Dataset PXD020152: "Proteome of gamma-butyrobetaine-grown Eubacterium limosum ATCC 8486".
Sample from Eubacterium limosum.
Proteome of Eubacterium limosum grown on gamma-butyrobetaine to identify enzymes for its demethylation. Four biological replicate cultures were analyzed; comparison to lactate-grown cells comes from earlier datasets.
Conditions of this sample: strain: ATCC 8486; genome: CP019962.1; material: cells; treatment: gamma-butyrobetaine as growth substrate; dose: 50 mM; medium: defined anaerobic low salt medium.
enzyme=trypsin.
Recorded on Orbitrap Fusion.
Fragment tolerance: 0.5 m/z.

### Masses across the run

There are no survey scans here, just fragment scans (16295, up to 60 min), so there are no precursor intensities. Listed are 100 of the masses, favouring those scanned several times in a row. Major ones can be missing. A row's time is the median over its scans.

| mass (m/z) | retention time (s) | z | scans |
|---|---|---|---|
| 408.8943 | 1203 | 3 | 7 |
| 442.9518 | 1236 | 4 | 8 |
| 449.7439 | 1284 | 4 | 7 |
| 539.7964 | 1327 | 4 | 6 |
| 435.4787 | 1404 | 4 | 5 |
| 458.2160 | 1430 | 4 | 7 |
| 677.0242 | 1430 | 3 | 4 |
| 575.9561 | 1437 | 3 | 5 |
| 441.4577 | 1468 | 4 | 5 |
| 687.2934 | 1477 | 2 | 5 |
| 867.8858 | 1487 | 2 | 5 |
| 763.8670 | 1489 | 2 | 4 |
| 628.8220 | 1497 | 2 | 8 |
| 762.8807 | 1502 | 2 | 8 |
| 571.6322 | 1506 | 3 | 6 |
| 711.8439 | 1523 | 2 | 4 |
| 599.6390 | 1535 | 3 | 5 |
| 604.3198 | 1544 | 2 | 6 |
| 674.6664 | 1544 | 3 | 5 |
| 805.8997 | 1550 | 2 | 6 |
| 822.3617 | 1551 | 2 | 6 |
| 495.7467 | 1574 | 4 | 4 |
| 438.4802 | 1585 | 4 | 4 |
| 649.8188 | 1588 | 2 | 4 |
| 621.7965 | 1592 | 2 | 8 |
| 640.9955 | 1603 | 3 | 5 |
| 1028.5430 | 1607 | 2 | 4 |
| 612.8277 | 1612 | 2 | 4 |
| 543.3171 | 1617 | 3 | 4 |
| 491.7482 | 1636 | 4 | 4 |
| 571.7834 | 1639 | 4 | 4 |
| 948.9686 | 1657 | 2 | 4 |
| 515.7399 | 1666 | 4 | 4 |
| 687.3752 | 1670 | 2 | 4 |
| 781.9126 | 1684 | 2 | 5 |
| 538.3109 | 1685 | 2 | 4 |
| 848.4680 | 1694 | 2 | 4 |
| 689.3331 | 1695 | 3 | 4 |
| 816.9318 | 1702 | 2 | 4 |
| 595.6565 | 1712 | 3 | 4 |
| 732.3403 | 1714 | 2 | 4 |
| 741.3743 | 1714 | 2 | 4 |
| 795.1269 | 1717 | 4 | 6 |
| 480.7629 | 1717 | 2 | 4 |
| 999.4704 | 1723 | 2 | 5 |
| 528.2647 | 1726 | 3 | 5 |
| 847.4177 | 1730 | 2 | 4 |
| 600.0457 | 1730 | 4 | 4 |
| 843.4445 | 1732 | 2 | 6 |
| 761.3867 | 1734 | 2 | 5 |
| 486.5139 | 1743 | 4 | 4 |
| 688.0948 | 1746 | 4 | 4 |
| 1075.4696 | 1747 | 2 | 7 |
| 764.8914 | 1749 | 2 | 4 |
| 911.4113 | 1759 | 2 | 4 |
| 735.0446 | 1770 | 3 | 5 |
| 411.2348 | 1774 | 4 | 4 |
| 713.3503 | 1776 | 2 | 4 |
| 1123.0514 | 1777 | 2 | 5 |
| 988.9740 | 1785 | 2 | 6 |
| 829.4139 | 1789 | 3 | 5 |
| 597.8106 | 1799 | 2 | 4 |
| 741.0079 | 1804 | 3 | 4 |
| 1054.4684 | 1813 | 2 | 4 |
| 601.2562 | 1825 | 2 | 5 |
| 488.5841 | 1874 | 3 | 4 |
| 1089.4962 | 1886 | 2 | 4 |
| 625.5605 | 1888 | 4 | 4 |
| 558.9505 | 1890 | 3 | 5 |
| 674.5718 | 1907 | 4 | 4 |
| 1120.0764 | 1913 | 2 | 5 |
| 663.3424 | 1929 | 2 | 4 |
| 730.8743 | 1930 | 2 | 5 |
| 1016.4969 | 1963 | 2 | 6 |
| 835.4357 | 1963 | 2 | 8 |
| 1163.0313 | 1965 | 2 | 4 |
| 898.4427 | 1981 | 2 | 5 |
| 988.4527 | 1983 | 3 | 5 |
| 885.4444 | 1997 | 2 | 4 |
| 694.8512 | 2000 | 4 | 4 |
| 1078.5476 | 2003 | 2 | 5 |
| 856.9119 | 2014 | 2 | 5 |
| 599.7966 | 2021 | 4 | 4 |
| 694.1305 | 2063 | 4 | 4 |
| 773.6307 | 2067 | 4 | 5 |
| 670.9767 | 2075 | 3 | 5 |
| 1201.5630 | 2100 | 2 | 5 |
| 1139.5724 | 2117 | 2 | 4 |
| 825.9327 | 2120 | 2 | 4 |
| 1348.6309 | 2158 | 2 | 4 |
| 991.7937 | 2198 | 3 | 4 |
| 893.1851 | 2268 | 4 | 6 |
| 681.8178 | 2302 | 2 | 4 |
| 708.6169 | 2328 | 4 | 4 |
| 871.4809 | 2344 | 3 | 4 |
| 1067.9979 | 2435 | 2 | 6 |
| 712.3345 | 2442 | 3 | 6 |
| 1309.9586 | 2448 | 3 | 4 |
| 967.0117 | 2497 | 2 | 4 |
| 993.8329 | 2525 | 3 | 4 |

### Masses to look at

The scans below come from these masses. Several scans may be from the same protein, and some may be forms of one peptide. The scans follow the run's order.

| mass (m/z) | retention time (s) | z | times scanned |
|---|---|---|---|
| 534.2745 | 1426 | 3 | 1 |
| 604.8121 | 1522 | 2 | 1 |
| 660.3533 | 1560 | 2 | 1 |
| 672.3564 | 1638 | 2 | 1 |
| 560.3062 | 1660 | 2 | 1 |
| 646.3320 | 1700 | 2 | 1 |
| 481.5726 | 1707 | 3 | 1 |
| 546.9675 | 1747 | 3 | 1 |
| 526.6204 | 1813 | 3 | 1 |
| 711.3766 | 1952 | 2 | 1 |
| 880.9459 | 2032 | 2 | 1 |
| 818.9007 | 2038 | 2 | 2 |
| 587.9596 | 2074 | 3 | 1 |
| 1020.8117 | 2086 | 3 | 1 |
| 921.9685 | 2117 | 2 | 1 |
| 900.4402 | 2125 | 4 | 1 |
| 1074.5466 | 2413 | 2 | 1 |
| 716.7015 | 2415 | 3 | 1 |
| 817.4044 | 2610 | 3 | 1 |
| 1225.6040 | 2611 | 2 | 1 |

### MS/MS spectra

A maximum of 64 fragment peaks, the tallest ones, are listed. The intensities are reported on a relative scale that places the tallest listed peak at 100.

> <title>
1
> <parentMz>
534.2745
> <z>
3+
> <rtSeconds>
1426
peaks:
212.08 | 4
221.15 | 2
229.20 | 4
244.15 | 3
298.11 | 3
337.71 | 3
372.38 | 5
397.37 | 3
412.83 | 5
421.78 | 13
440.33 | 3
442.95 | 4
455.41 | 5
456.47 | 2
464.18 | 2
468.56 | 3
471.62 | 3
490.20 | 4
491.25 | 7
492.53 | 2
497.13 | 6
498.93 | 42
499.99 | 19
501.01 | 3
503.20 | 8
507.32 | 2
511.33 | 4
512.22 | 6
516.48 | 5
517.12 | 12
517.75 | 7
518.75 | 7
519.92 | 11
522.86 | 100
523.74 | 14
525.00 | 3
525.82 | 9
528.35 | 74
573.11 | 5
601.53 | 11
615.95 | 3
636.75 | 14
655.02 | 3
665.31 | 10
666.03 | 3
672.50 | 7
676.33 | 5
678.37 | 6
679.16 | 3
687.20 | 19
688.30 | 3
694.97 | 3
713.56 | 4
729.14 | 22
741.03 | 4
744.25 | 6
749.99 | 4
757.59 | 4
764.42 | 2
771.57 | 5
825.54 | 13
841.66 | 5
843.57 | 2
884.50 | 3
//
ID: NNTNTNTPAIIHYK
Certainty: good
What each peak is: 229.20 (b2+); 519.92 (y9-H2O++); 528.35 (prec-H2O+++); 636.75 (y11++); 687.20 (y12++)

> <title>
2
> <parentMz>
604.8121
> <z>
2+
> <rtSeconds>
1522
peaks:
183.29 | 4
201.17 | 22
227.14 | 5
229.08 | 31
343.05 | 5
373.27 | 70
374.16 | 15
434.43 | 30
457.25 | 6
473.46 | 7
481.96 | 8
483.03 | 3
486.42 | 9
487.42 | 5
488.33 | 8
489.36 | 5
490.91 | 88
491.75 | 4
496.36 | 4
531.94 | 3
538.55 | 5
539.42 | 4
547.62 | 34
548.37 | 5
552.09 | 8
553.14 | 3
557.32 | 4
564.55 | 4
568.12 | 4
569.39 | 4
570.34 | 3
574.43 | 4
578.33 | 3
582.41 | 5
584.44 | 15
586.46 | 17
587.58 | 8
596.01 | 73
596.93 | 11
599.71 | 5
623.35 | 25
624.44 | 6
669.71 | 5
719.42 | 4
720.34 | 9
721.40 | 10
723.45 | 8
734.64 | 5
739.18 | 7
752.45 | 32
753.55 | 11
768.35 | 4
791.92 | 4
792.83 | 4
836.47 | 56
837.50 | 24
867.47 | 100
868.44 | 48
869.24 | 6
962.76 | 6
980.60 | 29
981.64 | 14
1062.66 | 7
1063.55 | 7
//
ID: IEEDHPDLIK
Certainty: tentative
What each peak is: 373.27 (y3+); 374.16 (y3+ isotope); 488.33 (y4+); 548.37 (y9++); 596.01 (prec-H2O++); 721.40 (b6+); 836.47 (b7+); 1062.66 (b9+)

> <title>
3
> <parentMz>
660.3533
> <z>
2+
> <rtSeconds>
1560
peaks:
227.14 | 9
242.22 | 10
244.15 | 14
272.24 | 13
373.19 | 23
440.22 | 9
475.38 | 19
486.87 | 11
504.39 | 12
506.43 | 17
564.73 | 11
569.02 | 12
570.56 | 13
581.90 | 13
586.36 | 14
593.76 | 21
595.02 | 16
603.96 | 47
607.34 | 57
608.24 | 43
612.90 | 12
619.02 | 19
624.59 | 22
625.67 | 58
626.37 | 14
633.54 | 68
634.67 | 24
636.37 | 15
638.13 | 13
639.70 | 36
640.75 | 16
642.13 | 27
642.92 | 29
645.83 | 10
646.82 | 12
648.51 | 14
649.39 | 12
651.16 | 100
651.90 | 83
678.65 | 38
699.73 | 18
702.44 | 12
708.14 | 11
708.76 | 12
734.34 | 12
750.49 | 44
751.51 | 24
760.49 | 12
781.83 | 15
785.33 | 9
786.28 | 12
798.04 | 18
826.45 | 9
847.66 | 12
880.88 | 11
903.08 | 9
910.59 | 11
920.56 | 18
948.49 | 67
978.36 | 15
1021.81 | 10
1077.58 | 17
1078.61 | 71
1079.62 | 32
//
ID: IQGTGLGMSISQK
Certainty: firm
What each peak is: 242.22 (b2+); 440.22 (b5-NH3+); 475.38 (y4+); 570.56 (b6+); 603.96 (y12++); 651.16 (prec-H2O++); 750.49 (y7+); 751.51 (y7+ isotope); 920.56 (y9+); 1078.61 (y11+); 1079.62 (y11+ isotope)

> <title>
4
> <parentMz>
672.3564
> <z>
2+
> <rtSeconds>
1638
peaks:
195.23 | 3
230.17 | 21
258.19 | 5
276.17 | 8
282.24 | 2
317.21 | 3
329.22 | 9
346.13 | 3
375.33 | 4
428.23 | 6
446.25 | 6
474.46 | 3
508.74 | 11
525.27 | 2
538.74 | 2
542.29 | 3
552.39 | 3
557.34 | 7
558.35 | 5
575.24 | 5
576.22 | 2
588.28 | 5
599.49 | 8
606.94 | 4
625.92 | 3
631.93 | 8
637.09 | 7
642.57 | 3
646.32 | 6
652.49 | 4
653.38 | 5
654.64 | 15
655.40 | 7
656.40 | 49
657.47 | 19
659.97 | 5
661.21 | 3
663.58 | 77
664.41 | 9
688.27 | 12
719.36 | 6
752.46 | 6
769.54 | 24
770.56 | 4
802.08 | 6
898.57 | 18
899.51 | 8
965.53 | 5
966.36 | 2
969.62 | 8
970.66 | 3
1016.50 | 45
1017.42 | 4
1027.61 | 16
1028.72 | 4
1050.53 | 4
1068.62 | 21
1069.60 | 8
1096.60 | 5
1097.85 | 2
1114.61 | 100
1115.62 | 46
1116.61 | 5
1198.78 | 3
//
ID: TQSEELPALVEK
Certainty: firm
What each peak is: 230.17 (b2+); 258.19 (y2-H2O+); 276.17 (y2+); 317.21 (b3+); 375.33 (y3+); 428.23 (b4-H2O+); 446.25 (b4+); 542.29 (y5-NH3+); 557.34 (b5-H2O+); 575.24 (b5+); 576.22 (b5+ isotope); 656.40 (y6+); 657.47 (y6+ isotope); 663.58 (prec-H2O++); 688.27 (b6+); 752.46 (y7-NH3+); 769.54 (y7+); 770.56 (y7+ isotope); 898.57 (y8+); 899.51 (y8+ isotope); 969.62 (b9+); 970.66 (b9+ isotope); 1027.61 (y9+); 1028.72 (y9+ isotope); 1050.53 (b10-H2O+); 1068.62 (b10+); 1069.60 (b10+ isotope); 1096.60 (y10-H2O+); 1114.61 (y10+); 1115.62 (y10+ isotope)

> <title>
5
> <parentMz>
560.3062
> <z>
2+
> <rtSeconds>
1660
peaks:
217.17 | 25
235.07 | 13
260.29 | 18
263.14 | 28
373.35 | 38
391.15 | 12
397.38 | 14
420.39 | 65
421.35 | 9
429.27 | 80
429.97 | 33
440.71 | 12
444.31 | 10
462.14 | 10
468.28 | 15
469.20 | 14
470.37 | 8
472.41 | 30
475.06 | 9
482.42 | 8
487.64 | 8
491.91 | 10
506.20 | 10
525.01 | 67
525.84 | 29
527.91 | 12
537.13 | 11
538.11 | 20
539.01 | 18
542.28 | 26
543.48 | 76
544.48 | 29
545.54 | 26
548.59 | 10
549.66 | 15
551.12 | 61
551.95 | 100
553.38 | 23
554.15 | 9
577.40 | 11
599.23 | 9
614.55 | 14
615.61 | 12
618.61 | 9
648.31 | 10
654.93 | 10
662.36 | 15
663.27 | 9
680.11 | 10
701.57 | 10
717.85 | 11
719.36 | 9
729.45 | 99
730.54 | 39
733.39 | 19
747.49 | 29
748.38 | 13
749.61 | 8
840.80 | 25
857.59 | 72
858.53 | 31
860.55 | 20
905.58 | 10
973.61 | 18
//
ID: FDQN(+0.98)AAVLIK
Certainty: firm
What each peak is: 260.29 (y2+); 263.14 (b2+); 373.35 (y3+); 391.15 (b3+); 429.27 (y8++); 472.41 (y4+); 506.20 (b4+); 543.48 (y5+); 544.48 (y5+ isotope); 551.12 (prec-H2O++); 577.40 (b5+); 614.55 (y6+); 648.31 (b6+); 729.45 (y7+); 730.54 (y7+ isotope); 747.49 (b7+); 748.38 (b7+ isotope); 857.59 (y8+); 858.53 (y8+ isotope); 860.55 (b8+); 973.61 (b9+)

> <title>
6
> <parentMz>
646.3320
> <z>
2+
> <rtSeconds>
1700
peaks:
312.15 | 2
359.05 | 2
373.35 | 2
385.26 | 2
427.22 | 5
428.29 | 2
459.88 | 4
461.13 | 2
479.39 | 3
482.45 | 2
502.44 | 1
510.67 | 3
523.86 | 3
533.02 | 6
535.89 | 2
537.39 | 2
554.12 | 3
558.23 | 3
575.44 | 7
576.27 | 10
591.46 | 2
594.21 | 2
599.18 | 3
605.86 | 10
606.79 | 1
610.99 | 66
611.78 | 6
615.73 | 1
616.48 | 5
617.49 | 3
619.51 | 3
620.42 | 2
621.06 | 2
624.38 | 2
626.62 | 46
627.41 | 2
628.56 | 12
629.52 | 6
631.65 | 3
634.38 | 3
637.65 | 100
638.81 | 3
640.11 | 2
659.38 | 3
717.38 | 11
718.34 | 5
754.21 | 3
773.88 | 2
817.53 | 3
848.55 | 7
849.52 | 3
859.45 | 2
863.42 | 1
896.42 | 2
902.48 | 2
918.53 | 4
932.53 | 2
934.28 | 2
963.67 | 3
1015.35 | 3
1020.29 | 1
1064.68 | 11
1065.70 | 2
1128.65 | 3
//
ID: QVTDMTNELLK
Certainty: firm
What each peak is: 373.35 (y3+); 427.22 (b4-NH3+); 502.44 (y4+); 558.23 (b5-NH3+); 575.44 (b5+); 616.48 (y5+); 637.65 (prec-H2O++); 659.38 (b6-NH3+); 717.38 (y6+); 718.34 (y6+ isotope); 848.55 (y7+); 849.52 (y7+ isotope); 902.48 (b8-NH3+); 963.67 (y8+); 1064.68 (y9+); 1065.70 (y9+ isotope); 1128.65 (b10-NH3+)

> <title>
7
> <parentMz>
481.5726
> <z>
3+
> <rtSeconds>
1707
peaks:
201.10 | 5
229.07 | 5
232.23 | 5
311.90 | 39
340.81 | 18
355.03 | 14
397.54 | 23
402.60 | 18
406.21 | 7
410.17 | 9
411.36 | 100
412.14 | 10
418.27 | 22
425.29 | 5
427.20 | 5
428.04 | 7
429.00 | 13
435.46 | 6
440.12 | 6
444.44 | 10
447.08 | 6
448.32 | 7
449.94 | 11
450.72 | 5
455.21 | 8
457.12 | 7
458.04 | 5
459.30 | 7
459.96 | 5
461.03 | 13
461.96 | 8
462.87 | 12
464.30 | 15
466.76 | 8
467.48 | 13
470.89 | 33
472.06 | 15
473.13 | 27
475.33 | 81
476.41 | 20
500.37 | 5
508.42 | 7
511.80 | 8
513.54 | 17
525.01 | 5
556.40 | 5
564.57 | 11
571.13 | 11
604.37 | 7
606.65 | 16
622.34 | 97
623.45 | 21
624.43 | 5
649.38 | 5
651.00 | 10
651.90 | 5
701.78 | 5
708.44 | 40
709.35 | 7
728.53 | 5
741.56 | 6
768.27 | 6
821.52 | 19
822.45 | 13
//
ID: DIEHNVLFGDAGR
Certainty: firm
What each peak is: 232.23 (y2+); 311.90 (y6++); 355.03 (b6++); 411.36 (b7++); 418.27 (y4+); 475.33 (y5+); 476.41 (y5+ isotope); 513.54 (b9++); 571.13 (b10++); 604.37 (y6-H2O+); 606.65 (b11++); 622.34 (y6+); 623.45 (y6+ isotope); 708.44 (b6+); 709.35 (b6+ isotope); 821.52 (b7+)

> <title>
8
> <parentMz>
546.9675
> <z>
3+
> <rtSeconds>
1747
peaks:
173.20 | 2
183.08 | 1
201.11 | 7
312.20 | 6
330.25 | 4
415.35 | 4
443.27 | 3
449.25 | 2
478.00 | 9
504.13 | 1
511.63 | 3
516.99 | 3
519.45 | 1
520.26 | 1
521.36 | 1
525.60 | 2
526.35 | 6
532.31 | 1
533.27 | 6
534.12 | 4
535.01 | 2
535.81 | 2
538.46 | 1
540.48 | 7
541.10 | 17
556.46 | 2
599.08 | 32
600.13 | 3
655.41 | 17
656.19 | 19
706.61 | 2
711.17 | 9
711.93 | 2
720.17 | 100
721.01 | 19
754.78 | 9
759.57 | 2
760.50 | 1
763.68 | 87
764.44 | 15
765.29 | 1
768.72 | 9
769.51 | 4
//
ID: ISEILEGHQIQLMK
Certainty: firm
What each peak is: 173.20 (a2+); 201.11 (b2+); 312.20 (b3-H2O+); 330.25 (b3+); 415.35 (a4+); 443.27 (b4+); 478.00 (y8++); 533.27 (y9-H2O++); 541.10 (prec-H2O+++); 599.08 (y10++); 655.41 (y11++); 711.17 (y12-H2O++); 720.17 (y12++); 754.78 (y13-H2O++ or y13-NH3++); 763.68 (y13++)

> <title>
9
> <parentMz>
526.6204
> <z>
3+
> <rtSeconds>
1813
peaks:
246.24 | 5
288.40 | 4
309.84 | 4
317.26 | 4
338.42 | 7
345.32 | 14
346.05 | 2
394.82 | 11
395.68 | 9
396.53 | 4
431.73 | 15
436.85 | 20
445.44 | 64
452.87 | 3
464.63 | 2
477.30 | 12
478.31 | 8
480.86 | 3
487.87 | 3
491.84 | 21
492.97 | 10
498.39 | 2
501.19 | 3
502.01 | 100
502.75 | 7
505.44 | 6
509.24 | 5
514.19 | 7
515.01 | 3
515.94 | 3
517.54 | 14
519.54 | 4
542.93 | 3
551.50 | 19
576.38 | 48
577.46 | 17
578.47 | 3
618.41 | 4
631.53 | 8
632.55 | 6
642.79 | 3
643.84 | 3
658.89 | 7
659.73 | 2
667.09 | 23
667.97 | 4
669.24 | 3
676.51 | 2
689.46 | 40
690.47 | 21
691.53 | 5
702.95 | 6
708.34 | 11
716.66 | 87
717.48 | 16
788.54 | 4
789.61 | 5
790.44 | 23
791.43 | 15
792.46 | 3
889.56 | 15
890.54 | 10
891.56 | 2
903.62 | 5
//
ID: RYANIGDVIVC(+57.02)AVK
Certainty: firm
What each peak is: 246.24 (y2+); 317.26 (y3+); 345.32 (y6++); 394.82 (y7++); 445.44 (b8++); 477.30 (y4+); 480.86 (y9++); 502.01 (b9++); 505.44 (b4+); 551.50 (b10++); 576.38 (y5+); 577.46 (y5+ isotope); 618.41 (b5+); 631.53 (b11++); 667.09 (b12++); 689.46 (y6+); 690.47 (y6+ isotope); 716.66 (b13++); 788.54 (y7+); 790.44 (b7+); 889.56 (b8+); 890.54 (b8+ isotope); 903.62 (y8+)

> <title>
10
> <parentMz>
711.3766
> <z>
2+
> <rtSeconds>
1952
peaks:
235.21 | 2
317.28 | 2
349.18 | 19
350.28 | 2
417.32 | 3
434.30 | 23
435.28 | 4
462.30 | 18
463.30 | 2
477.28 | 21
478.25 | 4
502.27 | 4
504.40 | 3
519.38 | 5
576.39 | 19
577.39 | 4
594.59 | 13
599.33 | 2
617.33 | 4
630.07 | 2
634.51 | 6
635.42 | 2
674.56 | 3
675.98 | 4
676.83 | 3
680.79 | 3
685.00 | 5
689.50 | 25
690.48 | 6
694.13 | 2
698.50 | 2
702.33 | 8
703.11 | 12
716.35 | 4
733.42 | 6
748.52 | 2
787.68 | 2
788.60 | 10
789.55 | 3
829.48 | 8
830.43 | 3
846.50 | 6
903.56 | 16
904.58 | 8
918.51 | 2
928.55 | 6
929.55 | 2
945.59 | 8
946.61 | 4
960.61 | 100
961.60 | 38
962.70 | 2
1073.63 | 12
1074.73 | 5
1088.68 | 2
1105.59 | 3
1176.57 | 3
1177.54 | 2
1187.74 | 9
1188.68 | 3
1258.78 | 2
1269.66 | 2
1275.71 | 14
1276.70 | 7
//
Compared with scan 9, this peptide measures about 156.10 Da lighter. Shared peaks include scan 9's y3+, y4+, y5+, y6+, y7+ and y8+. Shifted by that mass: that scan's b4+ to 349.18 (b3+ here), b5+ to 462.30 (b4+ here), b8+ to 733.42 (b7+ here).
ID: YANIGDVIVC(+57.02)AVK
Certainty: firm
What each peak is: 235.21 (b2+); 317.28 (y3+); 349.18 (b3+); 350.28 (b3+ isotope); 434.30 (a4+); 462.30 (b4+); 463.30 (b4+ isotope); 477.28 (y4+); 478.25 (y4+ isotope); 502.27 (b5-NH3+); 519.38 (b5+); 576.39 (y5+); 577.39 (y5+ isotope); 594.59 (y11++); 617.33 (b6-NH3+); 689.50 (y6+); 690.48 (y6+ isotope); 702.33 (prec-H2O++); 716.35 (b7-NH3+); 733.42 (b7+); 788.60 (y7+); 789.55 (y7+ isotope); 829.48 (b8-NH3+); 830.43 (b8-NH3+ isotope); 846.50 (b8+); 903.56 (y8+); 904.58 (y8+ isotope); 928.55 (b9-NH3+); 929.55 (b9-NH3+ isotope); 945.59 (b9+); 946.61 (b9+ isotope); 960.61 (y9+); 961.60 (y9+ isotope); 1073.63 (y10+); 1074.73 (y10+ isotope); 1088.68 (b10-NH3+); 1105.59 (b10+); 1176.57 (b11+); 1177.54 (b11+ isotope); 1187.74 (y11+); 1188.68 (y11+ isotope); 1275.71 (b12+); 1276.70 (b12+ isotope)

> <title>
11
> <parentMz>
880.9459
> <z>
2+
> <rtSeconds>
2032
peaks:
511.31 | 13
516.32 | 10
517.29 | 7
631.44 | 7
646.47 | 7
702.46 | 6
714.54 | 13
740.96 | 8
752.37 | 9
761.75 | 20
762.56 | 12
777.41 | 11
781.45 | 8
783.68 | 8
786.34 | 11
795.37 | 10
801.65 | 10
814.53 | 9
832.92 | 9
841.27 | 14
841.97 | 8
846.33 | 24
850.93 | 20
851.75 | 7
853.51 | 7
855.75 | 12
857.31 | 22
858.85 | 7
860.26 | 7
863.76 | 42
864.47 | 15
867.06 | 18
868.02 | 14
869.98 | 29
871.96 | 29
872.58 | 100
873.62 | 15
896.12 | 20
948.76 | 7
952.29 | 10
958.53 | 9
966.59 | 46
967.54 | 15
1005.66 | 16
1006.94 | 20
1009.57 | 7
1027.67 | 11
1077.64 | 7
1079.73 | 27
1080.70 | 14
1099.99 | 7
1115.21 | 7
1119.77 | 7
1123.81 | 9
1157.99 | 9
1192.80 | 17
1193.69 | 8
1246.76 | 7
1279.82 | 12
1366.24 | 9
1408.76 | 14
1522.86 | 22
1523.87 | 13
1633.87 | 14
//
ID: HTNESLISTFDEVLR
Certainty: firm
What each peak is: 516.32 (y4+); 631.44 (y5+); 777.41 (b7-H2O+); 795.37 (b7+); 864.47 (b8-H2O+); 871.96 (prec-H2O++); 966.59 (y8+); 967.54 (y8+ isotope); 1079.73 (y9+); 1080.70 (y9+ isotope); 1192.80 (y10+); 1193.69 (y10+ isotope); 1279.82 (y11+); 1408.76 (y12+); 1522.86 (y13+); 1523.87 (y13+ isotope)

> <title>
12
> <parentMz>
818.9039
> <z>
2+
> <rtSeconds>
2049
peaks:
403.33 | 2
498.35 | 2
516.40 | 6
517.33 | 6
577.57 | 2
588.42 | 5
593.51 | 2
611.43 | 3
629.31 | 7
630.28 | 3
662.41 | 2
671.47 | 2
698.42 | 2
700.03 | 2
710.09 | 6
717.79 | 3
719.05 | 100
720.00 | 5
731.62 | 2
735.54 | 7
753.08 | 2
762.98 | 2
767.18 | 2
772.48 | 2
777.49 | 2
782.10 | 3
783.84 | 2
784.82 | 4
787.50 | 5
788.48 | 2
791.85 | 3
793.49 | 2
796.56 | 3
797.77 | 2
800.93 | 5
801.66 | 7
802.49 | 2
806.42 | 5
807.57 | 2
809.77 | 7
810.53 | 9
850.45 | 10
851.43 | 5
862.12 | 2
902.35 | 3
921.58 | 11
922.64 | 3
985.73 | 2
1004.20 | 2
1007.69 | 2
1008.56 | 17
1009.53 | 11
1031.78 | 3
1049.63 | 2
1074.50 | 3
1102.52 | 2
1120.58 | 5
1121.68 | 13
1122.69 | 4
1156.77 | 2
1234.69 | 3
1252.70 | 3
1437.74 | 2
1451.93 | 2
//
ID: ISPSMLSADFANLDR
Certainty: firm
What each peak is: 403.33 (y3+); 498.35 (b5-H2O+); 516.40 (b5+); 517.33 (y4+); 588.42 (y5+); 611.43 (b6-H2O+); 629.31 (b6+); 630.28 (b6+ isotope); 698.42 (b7-H2O+); 719.05 (y13++); 735.54 (y6+); 787.50 (b8+); 788.48 (b8+ isotope); 850.45 (y7+); 851.43 (y7+ isotope); 921.58 (y8+); 922.64 (y8+ isotope); 1008.56 (y9+); 1009.53 (y9+ isotope); 1049.63 (b10+); 1120.58 (b11+); 1121.68 (y10+); 1122.69 (y10+ isotope); 1252.70 (y11+)

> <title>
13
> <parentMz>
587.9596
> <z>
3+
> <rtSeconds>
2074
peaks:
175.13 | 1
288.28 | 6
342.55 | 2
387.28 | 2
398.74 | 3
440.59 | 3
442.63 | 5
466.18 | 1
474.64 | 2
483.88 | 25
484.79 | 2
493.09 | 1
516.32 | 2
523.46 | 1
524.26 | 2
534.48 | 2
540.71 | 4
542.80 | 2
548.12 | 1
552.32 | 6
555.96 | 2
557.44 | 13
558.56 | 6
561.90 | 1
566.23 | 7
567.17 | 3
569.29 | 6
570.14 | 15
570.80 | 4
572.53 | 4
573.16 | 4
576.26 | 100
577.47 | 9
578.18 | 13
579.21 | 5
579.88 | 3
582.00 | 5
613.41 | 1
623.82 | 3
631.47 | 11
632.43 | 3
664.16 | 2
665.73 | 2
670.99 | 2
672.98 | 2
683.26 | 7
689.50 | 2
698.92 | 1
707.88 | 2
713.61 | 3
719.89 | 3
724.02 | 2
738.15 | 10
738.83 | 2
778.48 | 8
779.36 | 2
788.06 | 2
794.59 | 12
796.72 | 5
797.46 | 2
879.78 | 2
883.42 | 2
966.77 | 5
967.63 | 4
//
ID: HTN(+0.98)ESLISTFDEVLR
Certainty: good
What each peak is: 288.28 (y2+); 398.74 (b7++); 440.59 (y7++); 483.88 (y8++ or b9-H2O++); 552.32 (b5-H2O+); 557.44 (b10-H2O++); 570.14 (b5+); 623.82 (b11++); 631.47 (y5+); 632.43 (y5+ isotope); 683.26 (b6+); 738.15 (b13++); 778.48 (y6+); 779.36 (y6+ isotope); 794.59 (b14++); 883.42 (b8+)

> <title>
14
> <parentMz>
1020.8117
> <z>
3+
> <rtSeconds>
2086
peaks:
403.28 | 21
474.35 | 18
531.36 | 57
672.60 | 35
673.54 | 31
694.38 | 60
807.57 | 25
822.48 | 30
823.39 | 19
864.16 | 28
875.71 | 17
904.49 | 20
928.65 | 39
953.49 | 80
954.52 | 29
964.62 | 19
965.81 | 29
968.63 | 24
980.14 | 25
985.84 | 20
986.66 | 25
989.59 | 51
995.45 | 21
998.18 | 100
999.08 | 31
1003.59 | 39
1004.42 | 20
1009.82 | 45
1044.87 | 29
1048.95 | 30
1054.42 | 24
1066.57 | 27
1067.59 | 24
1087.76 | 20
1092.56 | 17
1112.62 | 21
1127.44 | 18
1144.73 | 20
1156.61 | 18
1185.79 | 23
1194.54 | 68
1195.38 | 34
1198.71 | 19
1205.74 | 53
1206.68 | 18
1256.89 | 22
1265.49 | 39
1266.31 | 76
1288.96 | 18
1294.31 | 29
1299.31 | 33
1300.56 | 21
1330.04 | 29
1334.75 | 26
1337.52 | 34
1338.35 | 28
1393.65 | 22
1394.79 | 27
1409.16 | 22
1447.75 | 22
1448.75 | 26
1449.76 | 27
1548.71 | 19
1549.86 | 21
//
ID: QMVENFSQQIELTNSNMIMQYGAGAQK
Certainty: firm
What each peak is: 403.28 (y4+); 474.35 (y5+); 531.36 (y6+); 694.38 (y7+); 807.57 (y15++); 822.48 (y8+); 823.39 (y8+ isotope); 864.16 (y16++); 875.71 (b15++); 928.65 (y17++); 953.49 (y9+); 954.52 (y9+ isotope); 964.62 (b8+); 998.18 (b17++); 1048.95 (y19++); 1054.42 (b18++); 1066.57 (y10+); 1092.56 (b9+); 1156.61 (y21++); 1205.74 (b10+); 1206.68 (b10+ isotope); 1265.49 (b21++); 1294.31 (b22++); 1334.75 (b11+); 1393.65 (b25++); 1447.75 (b12+); 1448.75 (b26-H2O++); 1548.71 (b13+); 1549.86 (b13+ isotope)

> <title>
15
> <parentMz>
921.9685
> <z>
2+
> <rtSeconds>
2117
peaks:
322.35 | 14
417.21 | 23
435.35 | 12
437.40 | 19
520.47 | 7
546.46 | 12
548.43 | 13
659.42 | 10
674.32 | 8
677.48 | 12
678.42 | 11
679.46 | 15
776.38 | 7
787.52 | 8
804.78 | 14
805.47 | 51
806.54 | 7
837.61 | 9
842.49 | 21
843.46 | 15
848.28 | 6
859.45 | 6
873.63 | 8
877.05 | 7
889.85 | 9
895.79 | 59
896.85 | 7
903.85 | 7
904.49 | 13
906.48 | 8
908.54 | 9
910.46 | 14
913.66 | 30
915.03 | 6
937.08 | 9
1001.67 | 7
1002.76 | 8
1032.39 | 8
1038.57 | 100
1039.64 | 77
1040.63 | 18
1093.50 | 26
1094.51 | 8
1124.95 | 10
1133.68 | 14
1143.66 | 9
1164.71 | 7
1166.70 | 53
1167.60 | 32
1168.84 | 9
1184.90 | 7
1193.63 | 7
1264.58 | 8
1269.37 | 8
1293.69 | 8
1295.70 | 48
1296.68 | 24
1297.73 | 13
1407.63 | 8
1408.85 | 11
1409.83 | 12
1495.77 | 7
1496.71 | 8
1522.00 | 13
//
ID: YALSLEQPVYEIDFR
Certainty: firm
What each peak is: 322.35 (y2+); 417.21 (b4-H2O+); 435.35 (b4+); 437.40 (y3+); 520.47 (a5+); 548.43 (b5+); 659.42 (b6-H2O+); 677.48 (b6+); 679.46 (y5+); 787.52 (b7-H2O+); 805.47 (b7+); 806.54 (b7+ isotope); 842.49 (y6+); 1001.67 (b9+); 1038.57 (y8+); 1039.64 (y8+ isotope); 1164.71 (b10+); 1166.70 (y9+); 1167.60 (y9+ isotope); 1293.69 (b11+); 1295.70 (y10+); 1296.68 (y10+ isotope); 1408.85 (y11+); 1495.77 (y12+); 1522.00 (b13+)

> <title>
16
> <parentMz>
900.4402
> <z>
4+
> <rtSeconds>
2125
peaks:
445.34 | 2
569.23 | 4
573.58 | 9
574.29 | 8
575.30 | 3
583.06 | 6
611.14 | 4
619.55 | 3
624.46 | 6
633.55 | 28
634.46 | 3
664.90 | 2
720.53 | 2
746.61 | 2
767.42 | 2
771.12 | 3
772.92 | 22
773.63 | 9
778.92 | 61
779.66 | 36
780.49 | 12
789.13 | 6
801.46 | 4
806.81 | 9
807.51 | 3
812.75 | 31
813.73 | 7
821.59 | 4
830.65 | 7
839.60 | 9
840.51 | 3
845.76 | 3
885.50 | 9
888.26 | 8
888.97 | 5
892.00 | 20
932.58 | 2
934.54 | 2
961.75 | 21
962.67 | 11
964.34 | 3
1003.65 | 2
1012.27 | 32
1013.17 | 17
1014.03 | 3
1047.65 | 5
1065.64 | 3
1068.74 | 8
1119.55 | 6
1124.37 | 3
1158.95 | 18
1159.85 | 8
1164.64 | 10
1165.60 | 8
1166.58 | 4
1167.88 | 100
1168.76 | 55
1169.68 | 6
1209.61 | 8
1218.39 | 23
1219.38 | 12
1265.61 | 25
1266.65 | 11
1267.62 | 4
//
ID: SDEIKDFETVTPTLTFDPFEEVKEPMPETVK
Certainty: good
What each peak is: 445.34 (b4+); 573.58 (y5+ or b5+); 633.55 (b11++); 778.92 (y20+++); 801.46 (y7+); 812.75 (y21+++); 839.60 (b15++); 888.26 (y15++); 961.75 (y16++ or b17-H2O++); 1012.27 (y17++); 1047.65 (b9-H2O+); 1065.64 (b9+); 1068.74 (y18++); 1158.95 (y20-H2O++); 1164.64 (b10+); 1165.60 (b10+ isotope); 1167.88 (y20++); 1218.39 (y21++); 1265.61 (b11+); 1266.65 (b11+ isotope)

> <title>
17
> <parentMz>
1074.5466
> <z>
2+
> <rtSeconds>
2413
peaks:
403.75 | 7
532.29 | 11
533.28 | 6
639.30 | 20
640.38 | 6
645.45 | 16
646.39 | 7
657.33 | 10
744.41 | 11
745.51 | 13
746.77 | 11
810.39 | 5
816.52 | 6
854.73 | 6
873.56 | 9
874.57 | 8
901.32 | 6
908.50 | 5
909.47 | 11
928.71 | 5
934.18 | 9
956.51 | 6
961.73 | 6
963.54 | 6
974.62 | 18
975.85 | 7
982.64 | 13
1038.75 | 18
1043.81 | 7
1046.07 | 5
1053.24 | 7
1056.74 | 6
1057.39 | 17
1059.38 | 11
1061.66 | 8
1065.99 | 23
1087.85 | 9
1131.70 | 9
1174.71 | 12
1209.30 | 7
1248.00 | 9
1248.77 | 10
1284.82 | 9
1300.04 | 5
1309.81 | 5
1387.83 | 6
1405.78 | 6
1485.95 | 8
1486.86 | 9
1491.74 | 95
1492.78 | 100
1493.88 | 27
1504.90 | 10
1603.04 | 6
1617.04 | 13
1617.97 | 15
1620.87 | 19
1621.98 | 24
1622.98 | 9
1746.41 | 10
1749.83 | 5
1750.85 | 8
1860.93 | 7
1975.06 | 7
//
ID: IALTEEPFC(+57.02)LTEVIEDIR
Certainty: firm
What each peak is: 532.29 (y4+); 639.30 (b6-H2O+); 640.38 (b6-H2O+ isotope); 645.45 (y5+); 646.39 (y5+ isotope); 657.33 (b6+); 744.41 (y6+); 746.77 (y12++); 873.56 (y7+); 901.32 (b8+); 956.51 (y8-H2O+); 974.62 (y8+); 982.64 (y16++); 1061.66 (b9+); 1087.85 (y9+); 1174.71 (b10+); 1485.95 (b13-H2O+); 1491.74 (y12+); 1492.78 (y12+ isotope); 1603.04 (y13-H2O+); 1617.04 (b14+); 1617.97 (b14+ isotope); 1620.87 (y13+); 1749.83 (y14+); 1860.93 (b16+)

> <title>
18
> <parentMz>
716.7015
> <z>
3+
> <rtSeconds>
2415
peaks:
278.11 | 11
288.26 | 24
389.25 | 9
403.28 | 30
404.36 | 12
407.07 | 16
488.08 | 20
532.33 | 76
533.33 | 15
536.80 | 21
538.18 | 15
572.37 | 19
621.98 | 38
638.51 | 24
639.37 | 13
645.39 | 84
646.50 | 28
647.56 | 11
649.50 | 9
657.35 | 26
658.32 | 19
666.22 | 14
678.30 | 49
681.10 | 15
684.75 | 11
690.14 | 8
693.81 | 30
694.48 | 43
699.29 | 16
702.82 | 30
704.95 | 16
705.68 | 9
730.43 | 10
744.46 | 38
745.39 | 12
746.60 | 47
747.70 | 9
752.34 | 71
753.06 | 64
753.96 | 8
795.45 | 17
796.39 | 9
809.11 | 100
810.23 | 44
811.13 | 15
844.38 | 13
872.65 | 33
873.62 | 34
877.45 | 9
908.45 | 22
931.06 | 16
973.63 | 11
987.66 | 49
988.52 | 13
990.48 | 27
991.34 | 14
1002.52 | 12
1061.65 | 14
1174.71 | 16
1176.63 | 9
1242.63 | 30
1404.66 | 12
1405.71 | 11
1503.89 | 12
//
The same neutral mass as scan 17, at another charge and at about the same time. Recurring here: scan 17's b6+, b9+, b10+, y4+, y5+, y6+ and y12++.
ID: IALTEEPFC(+57.02)LTEVIEDIR
Certainty: firm
What each peak is: 288.26 (y2+); 403.28 (y3+); 404.36 (y3+ isotope); 488.08 (y8++); 532.33 (y4+); 533.33 (y4+ isotope); 638.51 (b11++); 645.39 (y5+); 646.50 (y5+ isotope); 657.35 (b6+); 702.82 (b12++); 744.46 (y6+); 745.39 (y6+ isotope); 746.60 (y12++); 752.34 (b13++); 809.11 (b14++); 873.62 (b15++ or y7+); 931.06 (b16++); 973.63 (y16-H2O++); 987.66 (b17++); 1061.65 (b9+); 1174.71 (b10+); 1404.66 (b12+); 1405.71 (b12+ isotope); 1503.89 (b13+)

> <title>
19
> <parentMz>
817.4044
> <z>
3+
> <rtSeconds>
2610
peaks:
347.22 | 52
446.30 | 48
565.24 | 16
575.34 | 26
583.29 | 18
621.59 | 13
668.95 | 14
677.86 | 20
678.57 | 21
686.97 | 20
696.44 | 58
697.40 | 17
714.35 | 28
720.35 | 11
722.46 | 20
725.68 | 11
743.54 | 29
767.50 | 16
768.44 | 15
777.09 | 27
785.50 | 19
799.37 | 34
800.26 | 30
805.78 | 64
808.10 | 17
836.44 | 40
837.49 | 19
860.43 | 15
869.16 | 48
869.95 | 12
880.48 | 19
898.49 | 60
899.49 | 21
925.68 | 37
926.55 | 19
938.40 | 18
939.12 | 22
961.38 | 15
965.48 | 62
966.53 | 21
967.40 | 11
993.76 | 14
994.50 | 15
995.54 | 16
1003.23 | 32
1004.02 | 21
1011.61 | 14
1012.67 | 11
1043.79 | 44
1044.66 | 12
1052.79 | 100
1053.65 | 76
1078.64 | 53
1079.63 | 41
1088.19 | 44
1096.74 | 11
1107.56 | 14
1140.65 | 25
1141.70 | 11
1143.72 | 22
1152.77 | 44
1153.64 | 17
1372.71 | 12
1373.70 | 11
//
ID: EESPSAIAILETMIENFEVAEK
Certainty: firm
What each peak is: 347.22 (y3+); 446.30 (y4+); 575.34 (y5+); 583.29 (b6-H2O+); 621.59 (b12++); 677.86 (b13-H2O++); 686.97 (b13++); 714.35 (b7+); 720.35 (y12++); 722.46 (y6+); 743.54 (b14++); 777.09 (y13++); 785.50 (b8+); 808.10 (b15++); 836.44 (y7+); 837.49 (y7+ isotope); 869.16 (y15++); 880.48 (b9-H2O+); 898.49 (b9+); 899.49 (b9+ isotope); 925.68 (y16++); 938.40 (b17++); 961.38 (y17++); 965.48 (y8+); 966.53 (y8+ isotope); 995.54 (y18-H2O++); 1003.23 (b18++); 1011.61 (b10+); 1012.67 (b10+ isotope); 1043.79 (b19-H2O++); 1052.79 (b19++); 1078.64 (y9+); 1079.63 (y9+ isotope); 1088.19 (b20++); 1096.74 (y20++); 1140.65 (b11+); 1141.70 (b11+ isotope); 1143.72 (b21-H2O++); 1152.77 (b21++); 1372.71 (b13+); 1373.70 (b13+ isotope)

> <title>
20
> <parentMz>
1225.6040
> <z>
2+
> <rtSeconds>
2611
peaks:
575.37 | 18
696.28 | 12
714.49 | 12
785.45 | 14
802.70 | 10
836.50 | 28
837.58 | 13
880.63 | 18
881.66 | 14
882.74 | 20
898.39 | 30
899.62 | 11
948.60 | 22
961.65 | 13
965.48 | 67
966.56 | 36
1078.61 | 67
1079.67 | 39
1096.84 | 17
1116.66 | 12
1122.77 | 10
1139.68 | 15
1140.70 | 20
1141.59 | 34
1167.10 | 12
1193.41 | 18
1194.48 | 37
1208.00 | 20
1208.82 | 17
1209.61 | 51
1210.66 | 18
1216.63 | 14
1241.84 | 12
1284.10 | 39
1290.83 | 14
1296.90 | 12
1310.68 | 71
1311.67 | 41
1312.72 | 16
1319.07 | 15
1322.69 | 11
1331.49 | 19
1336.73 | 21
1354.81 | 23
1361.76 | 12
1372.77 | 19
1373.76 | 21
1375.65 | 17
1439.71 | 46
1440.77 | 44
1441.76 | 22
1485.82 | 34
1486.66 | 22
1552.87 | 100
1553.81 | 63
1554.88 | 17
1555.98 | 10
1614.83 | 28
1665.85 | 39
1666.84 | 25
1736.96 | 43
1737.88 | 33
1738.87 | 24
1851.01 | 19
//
The same neutral mass as scan 19, in a different charge state and at about the same time. Shared peaks include that scan's b9+, b11+, b13+, y5+, y7+, y8+, y9+ and y20++.
ID: EESPSAIAILETMIENFEVAEK
Certainty: firm
What each peak is: 575.37 (y5+); 696.28 (b7-H2O+); 714.49 (b7+); 785.45 (b8+); 836.50 (y7+); 837.58 (y7+ isotope); 898.39 (b9+); 965.48 (y8+); 966.56 (y8+ isotope); 1078.61 (y9+); 1079.67 (y9+ isotope); 1096.84 (y20++); 1140.70 (b11+); 1209.61 (y10+); 1210.66 (y10+ isotope); 1216.63 (prec-H2O++); 1310.68 (y11+); 1311.67 (y11+ isotope); 1372.77 (b13+); 1373.76 (b13+ isotope); 1439.71 (y12+); 1440.77 (y12+ isotope); 1485.82 (b14+); 1486.66 (b14+ isotope); 1552.87 (y13+); 1553.81 (y13+ isotope); 1614.83 (b15+); 1665.85 (y14+); 1666.84 (y14+ isotope); 1736.96 (y15+); 1737.88 (y15+ isotope)

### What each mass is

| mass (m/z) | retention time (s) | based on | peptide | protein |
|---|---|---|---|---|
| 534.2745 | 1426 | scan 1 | NNTNTNTPAIIHYK | Fumarate hydratase (A0ABT5UM97) |
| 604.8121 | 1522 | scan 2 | IEEDHPDLIK (uncertain) | Stage 0 sporulation protein A homolog (A0ABT5UL79), if the peptide is right |
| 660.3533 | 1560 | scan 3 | IQGTGLGMSISQK | Stage 0 sporulation protein A homolog (A0ABT5UL79) |
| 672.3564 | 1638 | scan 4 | TQSEELPALVEK | Toxic anion resistance protein (A0AAC9QUK8) |
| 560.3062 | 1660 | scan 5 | FDQN(+0.98)AAVLIK | rplN |
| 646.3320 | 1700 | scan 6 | QVTDMTNELLK | Toxic anion resistance protein (A0AAC9QUK8) |
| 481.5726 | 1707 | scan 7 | DIEHNVLFGDAGR | Stage 0 sporulation protein A homolog (A0ABT5UL79) |
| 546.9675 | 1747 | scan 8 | ISEILEGHQIQLMK | Toxic anion resistance protein (A0AAC9QUK8) |
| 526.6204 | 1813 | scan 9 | RYANIGDVIVC(+57.02)AVK | rplN |
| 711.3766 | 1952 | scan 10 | YANIGDVIVC(+57.02)AVK | rplN |
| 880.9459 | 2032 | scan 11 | HTNESLISTFDEVLR | Toxic anion resistance protein (A0AAC9QUK8) |
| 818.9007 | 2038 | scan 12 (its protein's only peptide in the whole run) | ISPSMLSADFANLDR | rpe (rests on one peptide) |
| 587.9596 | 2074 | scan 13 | HTN(+0.98)ESLISTFDEVLR | Toxic anion resistance protein (A0AAC9QUK8) |
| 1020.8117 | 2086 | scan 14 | QMVENFSQQIELTNSNMIMQYGAGAQK | Toxic anion resistance protein (A0AAC9QUK8) |
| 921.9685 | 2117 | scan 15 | YALSLEQPVYEIDFR | Stage 0 sporulation protein A homolog (A0ABT5UL79) |
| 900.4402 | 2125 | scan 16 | SDEIKDFETVTPTLTFDPFEEVKEPMPETVK | Toxic anion resistance protein (A0AAC9QUK8) |
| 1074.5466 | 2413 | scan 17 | IALTEEPFC(+57.02)LTEVIEDIR | Stage 0 sporulation protein A homolog (A0ABT5UL79) |
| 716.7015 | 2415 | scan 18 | IALTEEPFC(+57.02)LTEVIEDIR | Stage 0 sporulation protein A homolog (A0ABT5UL79) |
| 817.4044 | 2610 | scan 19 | EESPSAIAILETMIENFEVAEK | Fumarate hydratase (A0ABT5UM97) |
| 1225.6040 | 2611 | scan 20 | EESPSAIAILETMIENFEVAEK | Fumarate hydratase (A0ABT5UM97) |

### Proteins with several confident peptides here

- Scans 1, 19 and 20: 2 peptides of Fumarate hydratase (PTZ04_02100, A0ABT5UM97). These scans cover residues 39-60 and 118-131 of its 280 residues.
- Scans 3, 7, 15, 17 and 18: 4 peptides of Stage 0 sporulation protein A homolog (PTZ04_00150, A0ABT5UL79). These scans cover residues 471-485, 618-635, 655-667 and 740-752 of its 933 residues. Scan 2 may belong here too.
- Scans 4, 6, 8, 11, 13, 14 and 16: 6 peptides of Toxic anion resistance protein (B2M23_10605, A0AAC9QUK8). These scans cover residues 2-32, 52-78, 150-163, 196-207, 298-308 and 337-351 of its 383 residues.
- Scans 5, 9 and 10: 3 peptides of Large ribosomal subunit protein uL14 (rplN, A0A0U3EDC3). These scans cover residues 31-44 and 79-88 of its 122 residues.